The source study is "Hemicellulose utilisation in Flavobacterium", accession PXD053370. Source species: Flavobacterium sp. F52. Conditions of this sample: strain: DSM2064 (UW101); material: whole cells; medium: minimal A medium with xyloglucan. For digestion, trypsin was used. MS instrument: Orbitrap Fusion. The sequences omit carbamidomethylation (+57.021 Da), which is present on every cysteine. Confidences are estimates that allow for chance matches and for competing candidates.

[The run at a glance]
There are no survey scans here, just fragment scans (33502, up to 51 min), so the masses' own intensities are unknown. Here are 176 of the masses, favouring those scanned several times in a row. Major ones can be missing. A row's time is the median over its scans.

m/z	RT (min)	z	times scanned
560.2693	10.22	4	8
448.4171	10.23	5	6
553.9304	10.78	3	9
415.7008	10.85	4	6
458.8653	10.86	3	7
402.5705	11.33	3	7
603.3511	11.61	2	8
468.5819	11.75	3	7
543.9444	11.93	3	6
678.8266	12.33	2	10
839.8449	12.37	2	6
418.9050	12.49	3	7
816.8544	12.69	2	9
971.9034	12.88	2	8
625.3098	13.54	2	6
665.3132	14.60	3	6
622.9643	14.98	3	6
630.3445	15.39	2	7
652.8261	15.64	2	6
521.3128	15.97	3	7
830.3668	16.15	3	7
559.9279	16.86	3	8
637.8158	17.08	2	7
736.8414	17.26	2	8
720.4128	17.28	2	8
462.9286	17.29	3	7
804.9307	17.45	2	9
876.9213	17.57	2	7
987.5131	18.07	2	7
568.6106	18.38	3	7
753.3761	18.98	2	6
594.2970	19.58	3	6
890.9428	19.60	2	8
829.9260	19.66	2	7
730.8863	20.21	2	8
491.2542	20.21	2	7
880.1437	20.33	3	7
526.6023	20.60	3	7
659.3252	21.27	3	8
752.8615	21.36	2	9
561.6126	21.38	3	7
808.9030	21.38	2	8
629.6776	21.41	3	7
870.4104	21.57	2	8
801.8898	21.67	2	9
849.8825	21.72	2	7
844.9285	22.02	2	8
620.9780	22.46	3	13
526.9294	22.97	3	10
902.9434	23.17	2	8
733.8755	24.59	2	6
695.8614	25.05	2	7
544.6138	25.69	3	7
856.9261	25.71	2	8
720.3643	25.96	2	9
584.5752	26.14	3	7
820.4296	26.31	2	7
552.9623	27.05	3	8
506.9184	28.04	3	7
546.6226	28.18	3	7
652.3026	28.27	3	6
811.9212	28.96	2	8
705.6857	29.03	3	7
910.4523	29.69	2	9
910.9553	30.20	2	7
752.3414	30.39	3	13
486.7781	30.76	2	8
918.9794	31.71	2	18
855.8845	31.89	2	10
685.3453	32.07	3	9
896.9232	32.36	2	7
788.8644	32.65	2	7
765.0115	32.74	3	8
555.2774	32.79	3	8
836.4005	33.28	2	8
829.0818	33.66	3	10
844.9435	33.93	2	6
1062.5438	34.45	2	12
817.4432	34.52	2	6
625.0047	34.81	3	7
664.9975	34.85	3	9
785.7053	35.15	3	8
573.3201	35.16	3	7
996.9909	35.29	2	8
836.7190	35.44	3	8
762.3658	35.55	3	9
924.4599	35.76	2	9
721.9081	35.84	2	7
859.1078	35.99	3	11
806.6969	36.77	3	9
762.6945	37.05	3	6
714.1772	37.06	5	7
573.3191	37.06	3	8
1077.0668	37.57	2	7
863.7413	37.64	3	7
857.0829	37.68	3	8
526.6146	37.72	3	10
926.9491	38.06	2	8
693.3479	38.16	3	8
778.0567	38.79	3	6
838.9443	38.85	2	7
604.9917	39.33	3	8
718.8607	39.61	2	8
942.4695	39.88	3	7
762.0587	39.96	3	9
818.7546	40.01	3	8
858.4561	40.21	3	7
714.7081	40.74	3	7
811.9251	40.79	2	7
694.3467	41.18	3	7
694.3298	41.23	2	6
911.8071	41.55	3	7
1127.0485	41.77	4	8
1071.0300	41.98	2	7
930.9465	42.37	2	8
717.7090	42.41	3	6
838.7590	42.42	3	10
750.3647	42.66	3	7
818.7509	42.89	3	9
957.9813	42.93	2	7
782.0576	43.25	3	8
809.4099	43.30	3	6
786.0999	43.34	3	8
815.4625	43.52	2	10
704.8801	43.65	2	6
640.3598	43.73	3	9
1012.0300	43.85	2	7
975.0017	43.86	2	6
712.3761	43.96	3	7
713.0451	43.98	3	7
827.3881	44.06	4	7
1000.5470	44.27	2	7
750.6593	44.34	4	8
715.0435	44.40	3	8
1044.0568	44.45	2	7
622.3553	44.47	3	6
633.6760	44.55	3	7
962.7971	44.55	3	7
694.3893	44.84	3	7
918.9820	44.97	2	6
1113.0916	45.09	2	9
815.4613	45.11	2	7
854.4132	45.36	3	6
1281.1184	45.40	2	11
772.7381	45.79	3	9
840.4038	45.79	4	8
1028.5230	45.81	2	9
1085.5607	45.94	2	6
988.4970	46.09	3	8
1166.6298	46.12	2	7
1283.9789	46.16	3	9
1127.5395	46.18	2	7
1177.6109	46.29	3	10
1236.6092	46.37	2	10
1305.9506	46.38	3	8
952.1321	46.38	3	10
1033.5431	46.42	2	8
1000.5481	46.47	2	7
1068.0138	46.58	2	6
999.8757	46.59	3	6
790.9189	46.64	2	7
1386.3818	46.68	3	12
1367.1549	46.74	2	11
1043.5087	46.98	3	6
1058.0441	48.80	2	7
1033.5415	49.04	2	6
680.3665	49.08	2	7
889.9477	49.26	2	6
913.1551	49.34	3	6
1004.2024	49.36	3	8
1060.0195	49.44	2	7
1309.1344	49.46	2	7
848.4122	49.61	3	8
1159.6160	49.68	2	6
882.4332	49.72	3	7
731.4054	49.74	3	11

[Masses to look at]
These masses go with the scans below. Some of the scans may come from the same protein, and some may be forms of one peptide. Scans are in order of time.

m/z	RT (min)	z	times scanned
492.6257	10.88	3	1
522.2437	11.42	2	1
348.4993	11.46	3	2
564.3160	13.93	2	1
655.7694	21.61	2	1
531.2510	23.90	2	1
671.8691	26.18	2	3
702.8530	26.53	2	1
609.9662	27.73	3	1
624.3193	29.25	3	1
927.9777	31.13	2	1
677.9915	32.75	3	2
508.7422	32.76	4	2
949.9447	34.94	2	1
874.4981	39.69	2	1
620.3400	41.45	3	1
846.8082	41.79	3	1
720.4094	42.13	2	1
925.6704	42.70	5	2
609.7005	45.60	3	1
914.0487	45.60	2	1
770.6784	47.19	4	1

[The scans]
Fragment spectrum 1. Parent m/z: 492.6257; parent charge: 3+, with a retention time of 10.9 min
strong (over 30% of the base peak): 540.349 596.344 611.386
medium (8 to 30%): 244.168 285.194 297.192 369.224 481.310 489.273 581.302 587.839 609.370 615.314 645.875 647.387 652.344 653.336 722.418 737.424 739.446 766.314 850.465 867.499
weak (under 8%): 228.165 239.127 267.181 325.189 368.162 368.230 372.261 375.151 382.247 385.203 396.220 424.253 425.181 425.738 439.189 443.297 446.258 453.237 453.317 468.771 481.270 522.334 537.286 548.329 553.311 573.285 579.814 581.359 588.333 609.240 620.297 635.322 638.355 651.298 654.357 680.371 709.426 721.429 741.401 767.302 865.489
Proposed peptide: GKVPVQQQAPAKPK (confident, 99%)
Assigned peaks:
y2: 244.168
b3-H2O: 267.181
b3: 285.194
internal PAK: 297.192
internal PVQ: 325.189
internal APAK: 368.230
b7(2+): 369.224
y3: 372.261
b4: 382.247
internal VPVQ: 424.253
y8-NH3(2+): 425.738
y4: 443.297
a5: 453.317
b9(2+): 468.771
b5: 481.310
y5: 540.349
internal PVQQQ: 581.302
y11-NH3(2+): 587.839
y11(2+): 596.344
b6: 609.370
y6: 611.386
y12(2+): 645.875
internal PVQQQA: 652.344
y7-NH3: 722.418
b7: 737.424
y7: 739.446
y8-NH3: 850.465
b8: 865.489
y8: 867.499

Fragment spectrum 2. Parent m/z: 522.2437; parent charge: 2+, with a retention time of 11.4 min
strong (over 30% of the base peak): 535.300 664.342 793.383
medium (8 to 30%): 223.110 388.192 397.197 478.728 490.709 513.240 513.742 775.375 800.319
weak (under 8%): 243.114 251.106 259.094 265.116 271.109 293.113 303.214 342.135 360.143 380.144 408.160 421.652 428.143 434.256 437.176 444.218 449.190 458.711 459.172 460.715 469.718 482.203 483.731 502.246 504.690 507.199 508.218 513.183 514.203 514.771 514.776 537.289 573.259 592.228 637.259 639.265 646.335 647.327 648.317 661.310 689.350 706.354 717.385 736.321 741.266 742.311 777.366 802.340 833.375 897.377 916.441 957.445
Proposed peptide: SYEETMKR (confident, 99%)
From: 4-hydroxyphenylpyruvate dioxygenase (NU08_1716, A0A444W166, Flavobacterium anhuiense)
Assigned peaks:
a2: 223.110
b2: 251.106
internal EE: 259.094
internal YE-CO: 265.116
internal YE: 293.113
y2: 303.214
b3: 380.144
y6-H2O(2+): 388.192
y6(2+): 397.197
y3: 434.256
y7-H2O(2+): 469.718
y7(2+): 478.728
precursor-H2O(2+): 513.240
precursor-H2O(2+) isotope: 513.742
y4: 535.300
b5-H2O: 592.228
y5-H2O: 646.335
y5-NH3: 647.327
y5: 664.342
b6: 741.266
y6-H2O: 775.375
y6: 793.383

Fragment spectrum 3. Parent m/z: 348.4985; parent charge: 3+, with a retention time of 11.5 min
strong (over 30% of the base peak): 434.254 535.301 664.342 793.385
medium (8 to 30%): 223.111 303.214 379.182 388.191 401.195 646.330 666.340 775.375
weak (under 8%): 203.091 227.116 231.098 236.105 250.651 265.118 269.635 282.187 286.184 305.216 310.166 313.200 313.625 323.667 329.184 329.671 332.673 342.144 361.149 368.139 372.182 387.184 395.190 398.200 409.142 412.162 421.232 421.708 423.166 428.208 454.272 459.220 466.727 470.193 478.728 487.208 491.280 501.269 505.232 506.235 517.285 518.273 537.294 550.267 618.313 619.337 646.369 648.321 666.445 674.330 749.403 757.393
The same neutral mass as scan 2, in a different charge state and at about the same time. The peaks in common include scan 2's y2, y3, y4, y5, y6 and y7(2+).
Proposed peptide: SYEETMKR (confident, 99%)
From: 4-hydroxyphenylpyruvate dioxygenase (NU08_1716, A0A444W166, Flavobacterium anhuiense)
Assigned peaks:
internal ET: 231.098
y2-NH3: 286.184
y2: 303.214
y5-H2O(2+): 323.667
y5(2+): 332.673
y6-H2O(2+): 388.191
y3: 434.254
y7(2+): 478.728
y4-H2O: 517.285
y4-NH3: 518.273
y4: 535.301
y5-H2O: 646.330
y5: 664.342
y6-H2O: 775.375
y6: 793.385

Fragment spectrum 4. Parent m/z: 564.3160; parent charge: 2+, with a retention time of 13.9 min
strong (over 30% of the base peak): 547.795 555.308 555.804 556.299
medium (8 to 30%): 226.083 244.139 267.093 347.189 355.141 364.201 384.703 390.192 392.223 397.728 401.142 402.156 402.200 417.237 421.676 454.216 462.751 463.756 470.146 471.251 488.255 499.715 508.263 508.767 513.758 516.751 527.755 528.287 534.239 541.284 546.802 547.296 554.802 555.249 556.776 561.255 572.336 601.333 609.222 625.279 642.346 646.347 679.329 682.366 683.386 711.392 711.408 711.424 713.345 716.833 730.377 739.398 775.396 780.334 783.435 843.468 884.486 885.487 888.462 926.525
Proposed peptide: QRLELAQNR (confident, 99%)
Assigned peaks:
y4: 488.255
precursor-H2O(2+): 555.308
precursor-NH3(2+): 555.804
y5: 601.333
b6: 711.408
y6-NH3: 713.345
y6: 730.377
y7: 843.468

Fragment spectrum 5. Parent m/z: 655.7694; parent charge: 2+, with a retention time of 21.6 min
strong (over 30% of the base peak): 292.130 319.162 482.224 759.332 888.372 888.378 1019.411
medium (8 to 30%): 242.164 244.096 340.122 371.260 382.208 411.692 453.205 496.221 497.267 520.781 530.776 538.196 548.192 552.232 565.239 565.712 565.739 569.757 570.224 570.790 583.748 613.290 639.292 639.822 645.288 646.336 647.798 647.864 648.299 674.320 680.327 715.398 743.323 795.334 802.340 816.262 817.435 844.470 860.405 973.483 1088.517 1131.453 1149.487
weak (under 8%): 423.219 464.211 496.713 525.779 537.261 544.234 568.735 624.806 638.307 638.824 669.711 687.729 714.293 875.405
Proposed peptide: YQMENYYDGK (confident, 99%)
Assigned peaks:
b2: 292.130
y3: 319.162
y4-H2O: 464.211
y4: 482.224
internal MENY: 538.196
y9-H2O(2+): 565.239
y5: 645.288
y6: 759.332
y7: 888.372
y8: 1019.411

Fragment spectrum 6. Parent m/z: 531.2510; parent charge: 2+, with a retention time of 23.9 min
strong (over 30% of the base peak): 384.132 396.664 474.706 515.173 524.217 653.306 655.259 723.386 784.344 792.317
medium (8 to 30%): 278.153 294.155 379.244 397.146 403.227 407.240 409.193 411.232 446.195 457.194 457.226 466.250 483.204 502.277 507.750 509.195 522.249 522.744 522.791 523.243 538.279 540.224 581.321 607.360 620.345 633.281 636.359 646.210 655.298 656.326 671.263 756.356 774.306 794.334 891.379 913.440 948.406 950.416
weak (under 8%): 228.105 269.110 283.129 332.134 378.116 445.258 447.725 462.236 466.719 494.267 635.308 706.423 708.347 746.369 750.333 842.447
Proposed peptide: LGVHMDMMK (confident, 99%)
From: 4-hydroxyphenylpyruvate dioxygenase (NU08_1716, A0A444W166, Flavobacterium anhuiense)
Assigned peaks:
y2: 278.153
internal GVH: 294.155
internal MDM: 378.116
a4: 379.244
internal HMD: 384.132
y6(2+): 396.664
b4: 407.240
y3: 409.193
y7(2+): 446.195
y8(2+): 474.706
internal VHMD: 483.204
internal HMDM: 515.173
precursor-H2O(2+): 522.249
y4: 524.217
b5: 538.279
b6: 653.306
y5: 655.259
a7: 756.356
y6-H2O: 774.306
b7: 784.344
y6: 792.317
y7: 891.379
y8: 948.406

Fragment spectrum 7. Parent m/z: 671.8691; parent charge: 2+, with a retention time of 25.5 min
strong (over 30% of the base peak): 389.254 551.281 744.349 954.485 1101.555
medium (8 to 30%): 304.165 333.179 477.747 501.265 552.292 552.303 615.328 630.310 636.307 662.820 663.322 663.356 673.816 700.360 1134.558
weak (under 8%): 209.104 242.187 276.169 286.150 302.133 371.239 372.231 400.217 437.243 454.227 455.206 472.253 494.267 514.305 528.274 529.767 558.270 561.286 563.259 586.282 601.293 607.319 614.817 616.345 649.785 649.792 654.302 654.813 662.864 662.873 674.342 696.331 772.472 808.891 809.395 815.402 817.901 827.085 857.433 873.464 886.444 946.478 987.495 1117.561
Proposed peptide: IKFPINEPAEGK (confident, 99%)
From: 4-hydroxyphenylpyruvate dioxygenase (NU08_1716, A0A444W166, Flavobacterium anhuiense)
Assigned peaks:
b2: 242.187
internal KF: 276.169
y3: 333.179
b3-H2O: 371.239
b3-NH3: 372.231
b3: 389.254
internal PINE: 454.227
internal FPIN: 472.253
y9(2+): 477.747
y5: 501.265
y10(2+): 551.281
y11(2+): 615.328
y6: 630.310
precursor-H2O(2+): 662.864
precursor-NH3(2+): 663.356
y7: 744.349
y8: 857.433
y9: 954.485
y10: 1101.555

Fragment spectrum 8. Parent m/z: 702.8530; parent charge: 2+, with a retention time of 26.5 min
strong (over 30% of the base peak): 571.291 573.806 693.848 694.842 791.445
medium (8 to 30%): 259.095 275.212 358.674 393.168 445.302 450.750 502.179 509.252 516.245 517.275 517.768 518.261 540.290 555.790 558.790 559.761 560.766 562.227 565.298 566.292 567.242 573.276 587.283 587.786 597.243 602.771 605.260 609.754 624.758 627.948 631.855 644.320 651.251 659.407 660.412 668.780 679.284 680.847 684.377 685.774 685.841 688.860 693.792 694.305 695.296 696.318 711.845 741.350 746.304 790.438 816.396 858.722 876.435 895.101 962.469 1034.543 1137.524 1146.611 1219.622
Proposed peptide: EEIDQMVDAVKK (probable, 90%)
Assigned peaks:
b2: 259.095
y2: 275.212
y8-H2O(2+): 450.750
y9(2+): 517.275
y10-NH3(2+): 565.298
y10(2+): 573.806
b5-H2O: 597.243
y6: 659.407
precursor-H2O(2+): 693.848
b6: 746.304
y7: 790.438
y10: 1146.611

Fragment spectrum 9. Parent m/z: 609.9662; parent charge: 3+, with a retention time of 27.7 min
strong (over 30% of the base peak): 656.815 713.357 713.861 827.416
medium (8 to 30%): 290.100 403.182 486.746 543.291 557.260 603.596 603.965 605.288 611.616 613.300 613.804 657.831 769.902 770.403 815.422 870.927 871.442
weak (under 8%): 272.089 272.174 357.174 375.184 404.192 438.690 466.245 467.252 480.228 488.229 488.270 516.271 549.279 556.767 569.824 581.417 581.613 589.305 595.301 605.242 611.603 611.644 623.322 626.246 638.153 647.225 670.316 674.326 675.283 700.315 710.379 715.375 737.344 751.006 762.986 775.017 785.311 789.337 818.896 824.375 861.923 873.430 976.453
Proposed peptide: SSDIISLHCPLNDQTK (confident, 99%)
Assigned peaks:
b3-H2O: 272.089
b3: 290.100
a4: 375.184
b4: 403.182
y8(2+): 488.229
a5: 488.270
b5: 516.271
y9(2+): 556.767
precursor-H2O(3+): 603.965
y5: 605.288
y10(2+): 613.300
y10(2+) isotope: 613.804
y11(2+): 656.815
y12(2+): 713.357
y12(2+) isotope: 713.861
y13(2+): 769.902
y13(2+) isotope: 770.403
y7: 815.422
y14-NH3(2+): 818.896
y14(2+): 827.416
y15-H2O(2+): 861.923
y15(2+): 870.927

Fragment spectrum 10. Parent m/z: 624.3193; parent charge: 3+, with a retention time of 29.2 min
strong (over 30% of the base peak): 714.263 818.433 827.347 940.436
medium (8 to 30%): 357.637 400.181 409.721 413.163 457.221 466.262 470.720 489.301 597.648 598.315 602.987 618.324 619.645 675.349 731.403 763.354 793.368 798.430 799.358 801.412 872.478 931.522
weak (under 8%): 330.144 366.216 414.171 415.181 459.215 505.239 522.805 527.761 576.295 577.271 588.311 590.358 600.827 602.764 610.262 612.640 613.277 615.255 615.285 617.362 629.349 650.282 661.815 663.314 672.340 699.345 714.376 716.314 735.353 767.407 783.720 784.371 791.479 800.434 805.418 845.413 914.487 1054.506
Proposed peptide: M(ox)QHWDILLSNQVDKK (confident, 99%)
Assigned peaks:
b5(2+): 357.637
y7(2+): 409.721
b3: 413.163
b6(2+): 414.171
y8(2+): 466.262
b7(2+): 470.720
y4: 489.301
y9(2+): 522.805
precursor-CH4SO(3+): 602.987
y5: 617.362
precursor-H2O(3+): 618.324
b5: 714.263
y6-NH3: 714.376
y6: 731.403
b6-CH4SO: 763.354
y13(2+): 798.430
a6: 799.358
y7-H2O: 800.434
y7-NH3: 801.412
y7: 818.433
b6: 827.347
y8-NH3: 914.487
y8: 931.522
b7: 940.436

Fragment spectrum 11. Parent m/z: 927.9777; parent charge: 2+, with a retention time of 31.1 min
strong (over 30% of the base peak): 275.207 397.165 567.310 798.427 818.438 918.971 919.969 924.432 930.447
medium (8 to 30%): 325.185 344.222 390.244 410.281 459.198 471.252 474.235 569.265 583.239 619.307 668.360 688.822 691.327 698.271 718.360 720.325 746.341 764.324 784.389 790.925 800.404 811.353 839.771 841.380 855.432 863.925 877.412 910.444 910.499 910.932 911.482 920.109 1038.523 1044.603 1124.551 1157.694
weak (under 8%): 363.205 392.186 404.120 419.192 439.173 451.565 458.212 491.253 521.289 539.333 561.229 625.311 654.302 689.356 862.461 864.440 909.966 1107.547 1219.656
Compared with scan 10, the neutral mass is about 16.00 Da lighter. Shared peaks include scan 10's y7 and y13(2+). Shifted by that mass: that scan's b3 to 397.165, b5 to 698.271, b6 to 811.353, b7 to 924.432.
Proposed peptide: MQHWDILLSNQVDKK (confident, 99%)
Assigned peaks:
y2: 275.207
b3: 397.165
internal HWD: 439.173
internal QVDK: 471.252
b4: 583.239
b5: 698.271
y13(2+): 798.427
b6: 811.353
y7: 818.438
y14(2+): 862.461
precursor-H2O(2+): 918.971
b7: 924.432
y9: 1044.603
b9: 1124.551
y10: 1157.694

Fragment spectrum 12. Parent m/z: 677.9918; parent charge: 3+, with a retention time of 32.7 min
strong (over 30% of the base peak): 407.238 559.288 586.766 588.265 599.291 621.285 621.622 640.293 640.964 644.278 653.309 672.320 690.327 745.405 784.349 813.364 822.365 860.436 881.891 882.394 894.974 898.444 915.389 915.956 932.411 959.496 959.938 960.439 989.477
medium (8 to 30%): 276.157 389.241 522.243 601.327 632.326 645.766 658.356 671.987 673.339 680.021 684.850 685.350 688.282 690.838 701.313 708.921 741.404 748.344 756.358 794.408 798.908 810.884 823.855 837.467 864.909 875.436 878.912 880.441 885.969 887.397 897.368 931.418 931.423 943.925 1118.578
Relative to scan 6, the neutral mass is about 970.47 Da heavier. The peaks in common include that scan's b4, b6 and b7. Shifted by that mass, divided by the ion's charge: that scan's y6(2+) to 881.891 (y14(2+) here), y7(2+) to 931.423 (y15(2+) here), y8(2+) to 959.938 (y16(2+) here).
Proposed peptide: LGVHMDMMKEDLNEIEK (confident, 99%)
From: 4-hydroxyphenylpyruvate dioxygenase (NU08_1716, A0A444W166, Flavobacterium anhuiense)
Assigned peaks:
y2: 276.157
y3: 389.241
b4: 407.238
b9(2+): 522.243
y9(2+): 559.288
b10(2+): 586.766
y14(3+): 588.265
y15(3+): 621.285
y15(3+) isotope: 621.622
y5: 632.326
y16(3+): 640.293
b11(2+): 644.278
b6: 653.309
precursor-H2O(3+): 671.987
precursor-NH3(3+): 672.320
y11(2+): 690.327
y6: 745.405
a7: 756.358
b7: 784.349
y13(2+): 813.364
b14(2+): 822.365
y7: 860.436
b15(2+): 878.912
y14(2+): 881.891
y14(2+) isotope: 882.394
a8: 887.397
b8-H2O: 897.368
b8: 915.389
y15(2+): 931.423
y16(2+): 959.938
y16(2+) isotope: 960.439
y8: 989.477

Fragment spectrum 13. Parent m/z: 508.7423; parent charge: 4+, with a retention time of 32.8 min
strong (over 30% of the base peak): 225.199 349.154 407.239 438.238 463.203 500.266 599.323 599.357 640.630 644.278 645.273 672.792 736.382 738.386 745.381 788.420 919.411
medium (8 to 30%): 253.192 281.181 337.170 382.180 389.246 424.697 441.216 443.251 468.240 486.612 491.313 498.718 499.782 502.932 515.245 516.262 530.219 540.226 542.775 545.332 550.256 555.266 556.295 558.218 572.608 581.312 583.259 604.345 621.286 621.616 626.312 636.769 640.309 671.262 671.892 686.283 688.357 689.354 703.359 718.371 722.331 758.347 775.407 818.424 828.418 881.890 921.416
Same neutral mass as scan 12, at another charge and at about the same time. Recurring here: that scan's b4, b11(2+), y14(2+) and y15(3+).
Proposed peptide: LGVHMDMMKEDLNEIEK (probable, 90%)
From: 4-hydroxyphenylpyruvate dioxygenase (NU08_1716, A0A444W166, Flavobacterium anhuiense)
Assigned peaks:
b4: 407.239
y4-H2O: 500.266
y15(3+): 621.286
y15(3+) isotope: 621.616
b11(2+): 644.278
y14(2+): 881.890

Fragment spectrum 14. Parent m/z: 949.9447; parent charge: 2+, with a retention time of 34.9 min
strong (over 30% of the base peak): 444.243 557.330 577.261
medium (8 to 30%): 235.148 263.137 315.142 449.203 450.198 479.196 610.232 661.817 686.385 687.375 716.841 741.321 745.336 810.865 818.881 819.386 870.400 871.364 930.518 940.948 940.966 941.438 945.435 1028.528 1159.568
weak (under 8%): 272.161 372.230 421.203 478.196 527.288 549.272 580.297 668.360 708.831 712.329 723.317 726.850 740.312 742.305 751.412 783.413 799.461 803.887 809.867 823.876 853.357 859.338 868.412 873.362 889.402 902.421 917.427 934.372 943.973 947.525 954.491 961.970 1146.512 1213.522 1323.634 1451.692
Proposed peptide: unknown

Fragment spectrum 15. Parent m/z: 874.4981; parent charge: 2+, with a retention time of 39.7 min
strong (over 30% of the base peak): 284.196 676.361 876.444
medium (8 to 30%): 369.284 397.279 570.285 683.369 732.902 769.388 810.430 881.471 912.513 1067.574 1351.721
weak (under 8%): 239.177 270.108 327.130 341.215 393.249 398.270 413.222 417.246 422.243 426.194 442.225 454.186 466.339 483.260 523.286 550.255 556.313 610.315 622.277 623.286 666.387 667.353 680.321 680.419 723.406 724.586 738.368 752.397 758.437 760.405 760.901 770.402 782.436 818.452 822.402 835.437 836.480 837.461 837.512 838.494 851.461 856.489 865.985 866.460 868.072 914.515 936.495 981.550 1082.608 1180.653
Proposed peptide: IAVLPGDGIGPEVIAQAK (probable, 90%)
Assigned peaks:
internal PGD: 270.108
b3: 284.196
internal PGDG: 327.130
a4: 369.284
b4: 397.279
y4: 417.246
b7: 666.387
y14-H2O(2+): 667.353
y14(2+): 676.361
b8: 723.406
y15(2+): 732.902
y7: 758.437
y16(2+): 782.436
b9: 836.480
precursor-NH3(2+): 865.985
y9: 912.513
y11: 1082.608
y14: 1351.721
Likely co-fragmented peptide: LVQNDLSVASLSTFAGK [z=2] - b3 341.215, y5 523.286, b5 570.285, y6 610.315, b6 683.369, b7 770.402, y8 810.430, y9 881.471, y11 1067.574, y12 1180.653

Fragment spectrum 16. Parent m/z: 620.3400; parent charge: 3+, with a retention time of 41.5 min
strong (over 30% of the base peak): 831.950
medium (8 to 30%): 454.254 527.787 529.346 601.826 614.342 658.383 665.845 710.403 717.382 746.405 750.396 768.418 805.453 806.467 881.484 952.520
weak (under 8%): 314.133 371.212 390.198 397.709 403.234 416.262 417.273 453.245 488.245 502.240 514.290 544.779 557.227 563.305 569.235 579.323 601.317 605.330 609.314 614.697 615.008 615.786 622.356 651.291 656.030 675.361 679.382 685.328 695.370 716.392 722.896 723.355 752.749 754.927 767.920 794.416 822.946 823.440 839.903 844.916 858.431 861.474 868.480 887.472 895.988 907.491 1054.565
Proposed peptide: PVQDRPTLFFEIIQR (confident, 99%)
From: 4-hydroxyphenylpyruvate dioxygenase (NU08_1716, A0A444W166, Flavobacterium anhuiense)
Assigned peaks:
internal FEI: 390.198
b7(2+): 397.709
y6(2+): 403.234
y3: 416.262
b8(2+): 454.254
b9(2+): 527.787
y4: 529.346
b10(2+): 601.317
precursor-H2O(3+): 614.342
y5: 658.383
b11(2+): 665.845
b6-H2O: 675.361
y11(2+): 710.403
y12(2+): 767.920
y12(2+) isotope: 768.418
b7: 794.416
y6: 805.453
y13-H2O(2+): 822.946
y13-NH3(2+): 823.440
y13(2+): 831.950
y14(2+): 881.484
b8: 907.491
y7: 952.520
b9: 1054.565

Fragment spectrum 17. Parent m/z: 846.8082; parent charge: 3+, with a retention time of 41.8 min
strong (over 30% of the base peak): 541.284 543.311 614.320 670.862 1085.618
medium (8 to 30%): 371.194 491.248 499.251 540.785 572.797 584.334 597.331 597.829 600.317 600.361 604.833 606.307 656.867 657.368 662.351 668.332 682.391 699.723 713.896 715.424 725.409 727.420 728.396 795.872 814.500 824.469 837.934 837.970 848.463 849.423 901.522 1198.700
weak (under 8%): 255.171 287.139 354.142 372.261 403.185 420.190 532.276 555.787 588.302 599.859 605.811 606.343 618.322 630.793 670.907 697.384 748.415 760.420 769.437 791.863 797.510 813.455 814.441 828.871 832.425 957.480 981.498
Proposed peptide: PVKVEQNEGVFIIPSSVQIIVDK (probable, 90%)
Assigned peaks:
internal PSSV: 371.194
b9(2+): 491.248
internal PSSVQ: 499.251
b10-NH3(2+): 532.276
b10(2+): 540.785
y10(2+): 543.311
y11(2+): 599.859
y11(2+) isotope: 600.361
b11-NH3(2+): 605.811
b11(2+): 614.320
b12-NH3(2+): 662.351
b12(2+): 670.862
y7: 814.500
b9: 981.498
y10: 1085.618
y11: 1198.700

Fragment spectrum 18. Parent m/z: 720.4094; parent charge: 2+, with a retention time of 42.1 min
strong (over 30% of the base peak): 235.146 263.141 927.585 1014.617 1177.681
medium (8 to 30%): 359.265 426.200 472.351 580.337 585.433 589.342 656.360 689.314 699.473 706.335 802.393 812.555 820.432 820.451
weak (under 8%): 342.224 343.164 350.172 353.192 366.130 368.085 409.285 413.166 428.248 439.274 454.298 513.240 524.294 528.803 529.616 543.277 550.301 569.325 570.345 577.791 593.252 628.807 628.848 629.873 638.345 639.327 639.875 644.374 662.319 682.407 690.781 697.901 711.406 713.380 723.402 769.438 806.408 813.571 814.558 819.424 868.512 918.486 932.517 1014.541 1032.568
Proposed peptide: YVYSDLNLLLVK (confident, 99%)
Assigned peaks:
a2: 235.146
b2: 263.141
internal VYS: 350.172
y3: 359.265
internal YSD: 366.130
b3: 426.200
internal LNLL: 454.298
y4: 472.351
b4: 513.240
y10-H2O(2+): 580.337
y5: 585.433
y10(2+): 589.342
y11-H2O(2+): 629.873
y6: 699.473
precursor-H2O(2+): 711.406
y7: 812.555
y8: 927.585
y9: 1014.617
y10: 1177.681

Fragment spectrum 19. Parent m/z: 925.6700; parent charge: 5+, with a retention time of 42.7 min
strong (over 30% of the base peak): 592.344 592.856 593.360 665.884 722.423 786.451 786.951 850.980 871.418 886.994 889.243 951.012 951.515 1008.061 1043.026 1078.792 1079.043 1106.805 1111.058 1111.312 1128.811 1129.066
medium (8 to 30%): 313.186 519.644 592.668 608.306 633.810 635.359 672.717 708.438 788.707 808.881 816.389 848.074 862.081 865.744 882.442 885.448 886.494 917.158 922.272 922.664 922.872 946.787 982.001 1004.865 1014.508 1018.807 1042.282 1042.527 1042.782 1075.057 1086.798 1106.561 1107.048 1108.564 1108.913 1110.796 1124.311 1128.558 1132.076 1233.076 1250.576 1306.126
Proposed peptide: IAQFLEHFQTSGQEFNKPEMTFIEAEQLFPAGHLLHPLTK (probable, 90%)
Assigned peaks:
b3: 313.186
y11(2+): 592.344
b10(2+): 608.306
y12(2+): 665.884
y6: 708.438
y13(2+): 722.423
y14(2+): 786.451
y14(2+) isotope: 786.951
b14(2+): 808.881
y15(2+): 850.980
y16(2+): 886.494
precursor-NH3(5+): 922.272
y17(2+): 951.012
b22(2+): 1306.126

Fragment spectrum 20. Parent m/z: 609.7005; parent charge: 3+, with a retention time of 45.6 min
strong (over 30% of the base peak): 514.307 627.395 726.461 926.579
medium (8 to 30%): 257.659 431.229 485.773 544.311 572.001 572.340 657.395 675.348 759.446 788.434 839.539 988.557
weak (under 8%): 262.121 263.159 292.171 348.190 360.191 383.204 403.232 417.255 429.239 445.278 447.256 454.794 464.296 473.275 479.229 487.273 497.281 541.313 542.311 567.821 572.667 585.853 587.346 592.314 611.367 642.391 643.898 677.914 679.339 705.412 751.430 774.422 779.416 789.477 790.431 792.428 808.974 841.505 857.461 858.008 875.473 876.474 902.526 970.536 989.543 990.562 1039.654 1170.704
Proposed peptide: LPVYAIMISLVIPNKR (confident, 99%)
Assigned peaks:
y4(2+): 257.659
internal YAI: 348.190
internal PVY: 360.191
y3: 417.255
internal PVYA: 431.229
a4: 445.278
internal VYAI: 447.256
y8-H2O(2+): 454.794
b4: 473.275
internal YAIM: 479.229
y4-NH3: 497.281
y4: 514.307
b5: 544.311
y15(3+): 572.001
y15(3+) isotope: 572.340
y10(2+): 585.853
y5: 627.395
y11(2+): 642.391
b6: 657.395
internal PVYAIM: 675.348
y12(2+): 677.914
y6: 726.461
y13(2+): 759.446
b7: 788.434
y14(2+): 808.974
y7: 839.539
y8: 926.579
b9-H2O: 970.536
b9: 988.557
y9: 1039.654
y10: 1170.704

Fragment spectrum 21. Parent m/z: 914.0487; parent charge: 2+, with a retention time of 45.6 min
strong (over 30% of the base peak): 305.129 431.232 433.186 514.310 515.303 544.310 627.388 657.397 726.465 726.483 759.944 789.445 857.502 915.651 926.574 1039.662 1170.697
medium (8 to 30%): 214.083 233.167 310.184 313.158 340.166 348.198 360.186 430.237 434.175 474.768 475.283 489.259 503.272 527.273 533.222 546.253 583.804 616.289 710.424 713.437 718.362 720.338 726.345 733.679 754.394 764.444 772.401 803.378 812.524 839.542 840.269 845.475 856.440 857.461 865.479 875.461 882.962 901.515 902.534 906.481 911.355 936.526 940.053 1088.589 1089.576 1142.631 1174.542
The same neutral mass as scan 20, in a different charge state and at about the same time. Shared peaks include scan 20's b6, y4, y5, y6, y7, y8, y9 and y10.
Proposed peptide: LPVYAIMISLVIPNKR (confident, 99%)
Assigned peaks:
y4: 514.310
b5: 544.310
y5: 627.388
b6: 657.397
y6: 726.465
y7: 839.542
y15(2+): 857.502
b8: 901.515
y8: 926.574
y9: 1039.662
y10: 1170.697

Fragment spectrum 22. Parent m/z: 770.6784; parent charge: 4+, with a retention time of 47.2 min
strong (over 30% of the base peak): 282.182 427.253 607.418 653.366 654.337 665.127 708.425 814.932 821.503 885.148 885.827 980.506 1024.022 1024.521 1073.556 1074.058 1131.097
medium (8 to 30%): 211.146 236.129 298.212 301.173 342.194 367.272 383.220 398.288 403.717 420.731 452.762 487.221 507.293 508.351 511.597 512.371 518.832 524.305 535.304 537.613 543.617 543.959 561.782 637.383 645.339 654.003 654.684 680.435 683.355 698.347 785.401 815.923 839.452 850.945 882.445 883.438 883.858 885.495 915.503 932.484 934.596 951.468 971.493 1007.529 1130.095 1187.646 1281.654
Proposed peptide: AILEPLAILVSPYAPHIAEELWAQLGHK (probable, 90%)
Assigned peaks:
internal PLA: 282.182
b3: 298.212
b4: 427.253
internal PLAIL: 508.351
b5: 524.305
y14(3+): 543.617
internal PLAILV: 607.418
b6: 637.383
y6: 653.366
y17(3+): 654.003
y17(3+) isotope: 654.337
a7: 680.435
b7: 708.425
y14(2+): 814.932
b8: 821.503
y7: 839.452
y24(3+): 885.148
b9: 934.596
y17-H2O(2+): 971.493
y17(2+): 980.506
y18(2+): 1024.022
y18(2+) isotope: 1024.521
y19(2+): 1073.556
y19(2+) isotope: 1074.058
y20(2+): 1130.095
y11: 1281.654

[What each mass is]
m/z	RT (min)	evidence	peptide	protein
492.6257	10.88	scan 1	GKVPVQQQAPAKPK	-
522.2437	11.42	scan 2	SYEETMKR	4-hydroxyphenylpyruvate dioxygenase (A0A444W166)
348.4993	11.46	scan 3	SYEETMKR	4-hydroxyphenylpyruvate dioxygenase (A0A444W166)
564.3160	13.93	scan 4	QRLELAQNR	-
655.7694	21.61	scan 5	YQMENYYDGK	-
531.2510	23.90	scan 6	LGVHMDMMK	4-hydroxyphenylpyruvate dioxygenase (A0A444W166)
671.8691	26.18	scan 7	IKFPINEPAEGK	4-hydroxyphenylpyruvate dioxygenase (A0A444W166)
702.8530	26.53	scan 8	EEIDQMVDAVKK	-
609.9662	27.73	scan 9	SSDIISLHCPLNDQTK	-
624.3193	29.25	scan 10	M(ox)QHWDILLSNQVDKK	-
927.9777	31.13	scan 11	MQHWDILLSNQVDKK	-
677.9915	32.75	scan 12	LGVHMDMMKEDLNEIEK	4-hydroxyphenylpyruvate dioxygenase (A0A444W166)
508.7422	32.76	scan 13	LGVHMDMMKEDLNEIEK	4-hydroxyphenylpyruvate dioxygenase (A0A444W166)
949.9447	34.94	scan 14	unassigned	-
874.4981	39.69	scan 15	IAVLPGDGIGPEVIAQAK	-
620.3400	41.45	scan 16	PVQDRPTLFFEIIQR	4-hydroxyphenylpyruvate dioxygenase (A0A444W166)
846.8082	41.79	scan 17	PVKVEQNEGVFIIPSSVQIIVDK	-
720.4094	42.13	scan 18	YVYSDLNLLLVK	-
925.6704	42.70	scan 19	IAQFLEHFQTSGQEFNKPEMTFIEAEQLFPAGHLLHPLTK	-
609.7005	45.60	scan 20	LPVYAIMISLVIPNKR	-
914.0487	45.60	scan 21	LPVYAIMISLVIPNKR	-
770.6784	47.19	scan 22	AILEPLAILVSPYAPHIAEELWAQLGHK	-

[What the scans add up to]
- Scans 2, 3, 6, 7, 12, 13 and 16: 5 peptides of 4-hydroxyphenylpyruvate dioxygenase (NU08_1716, A0A444W166, Flavobacterium anhuiense). These scans cover residues 114-121, 240-251, 308-324 and 344-358 of its 386 residues.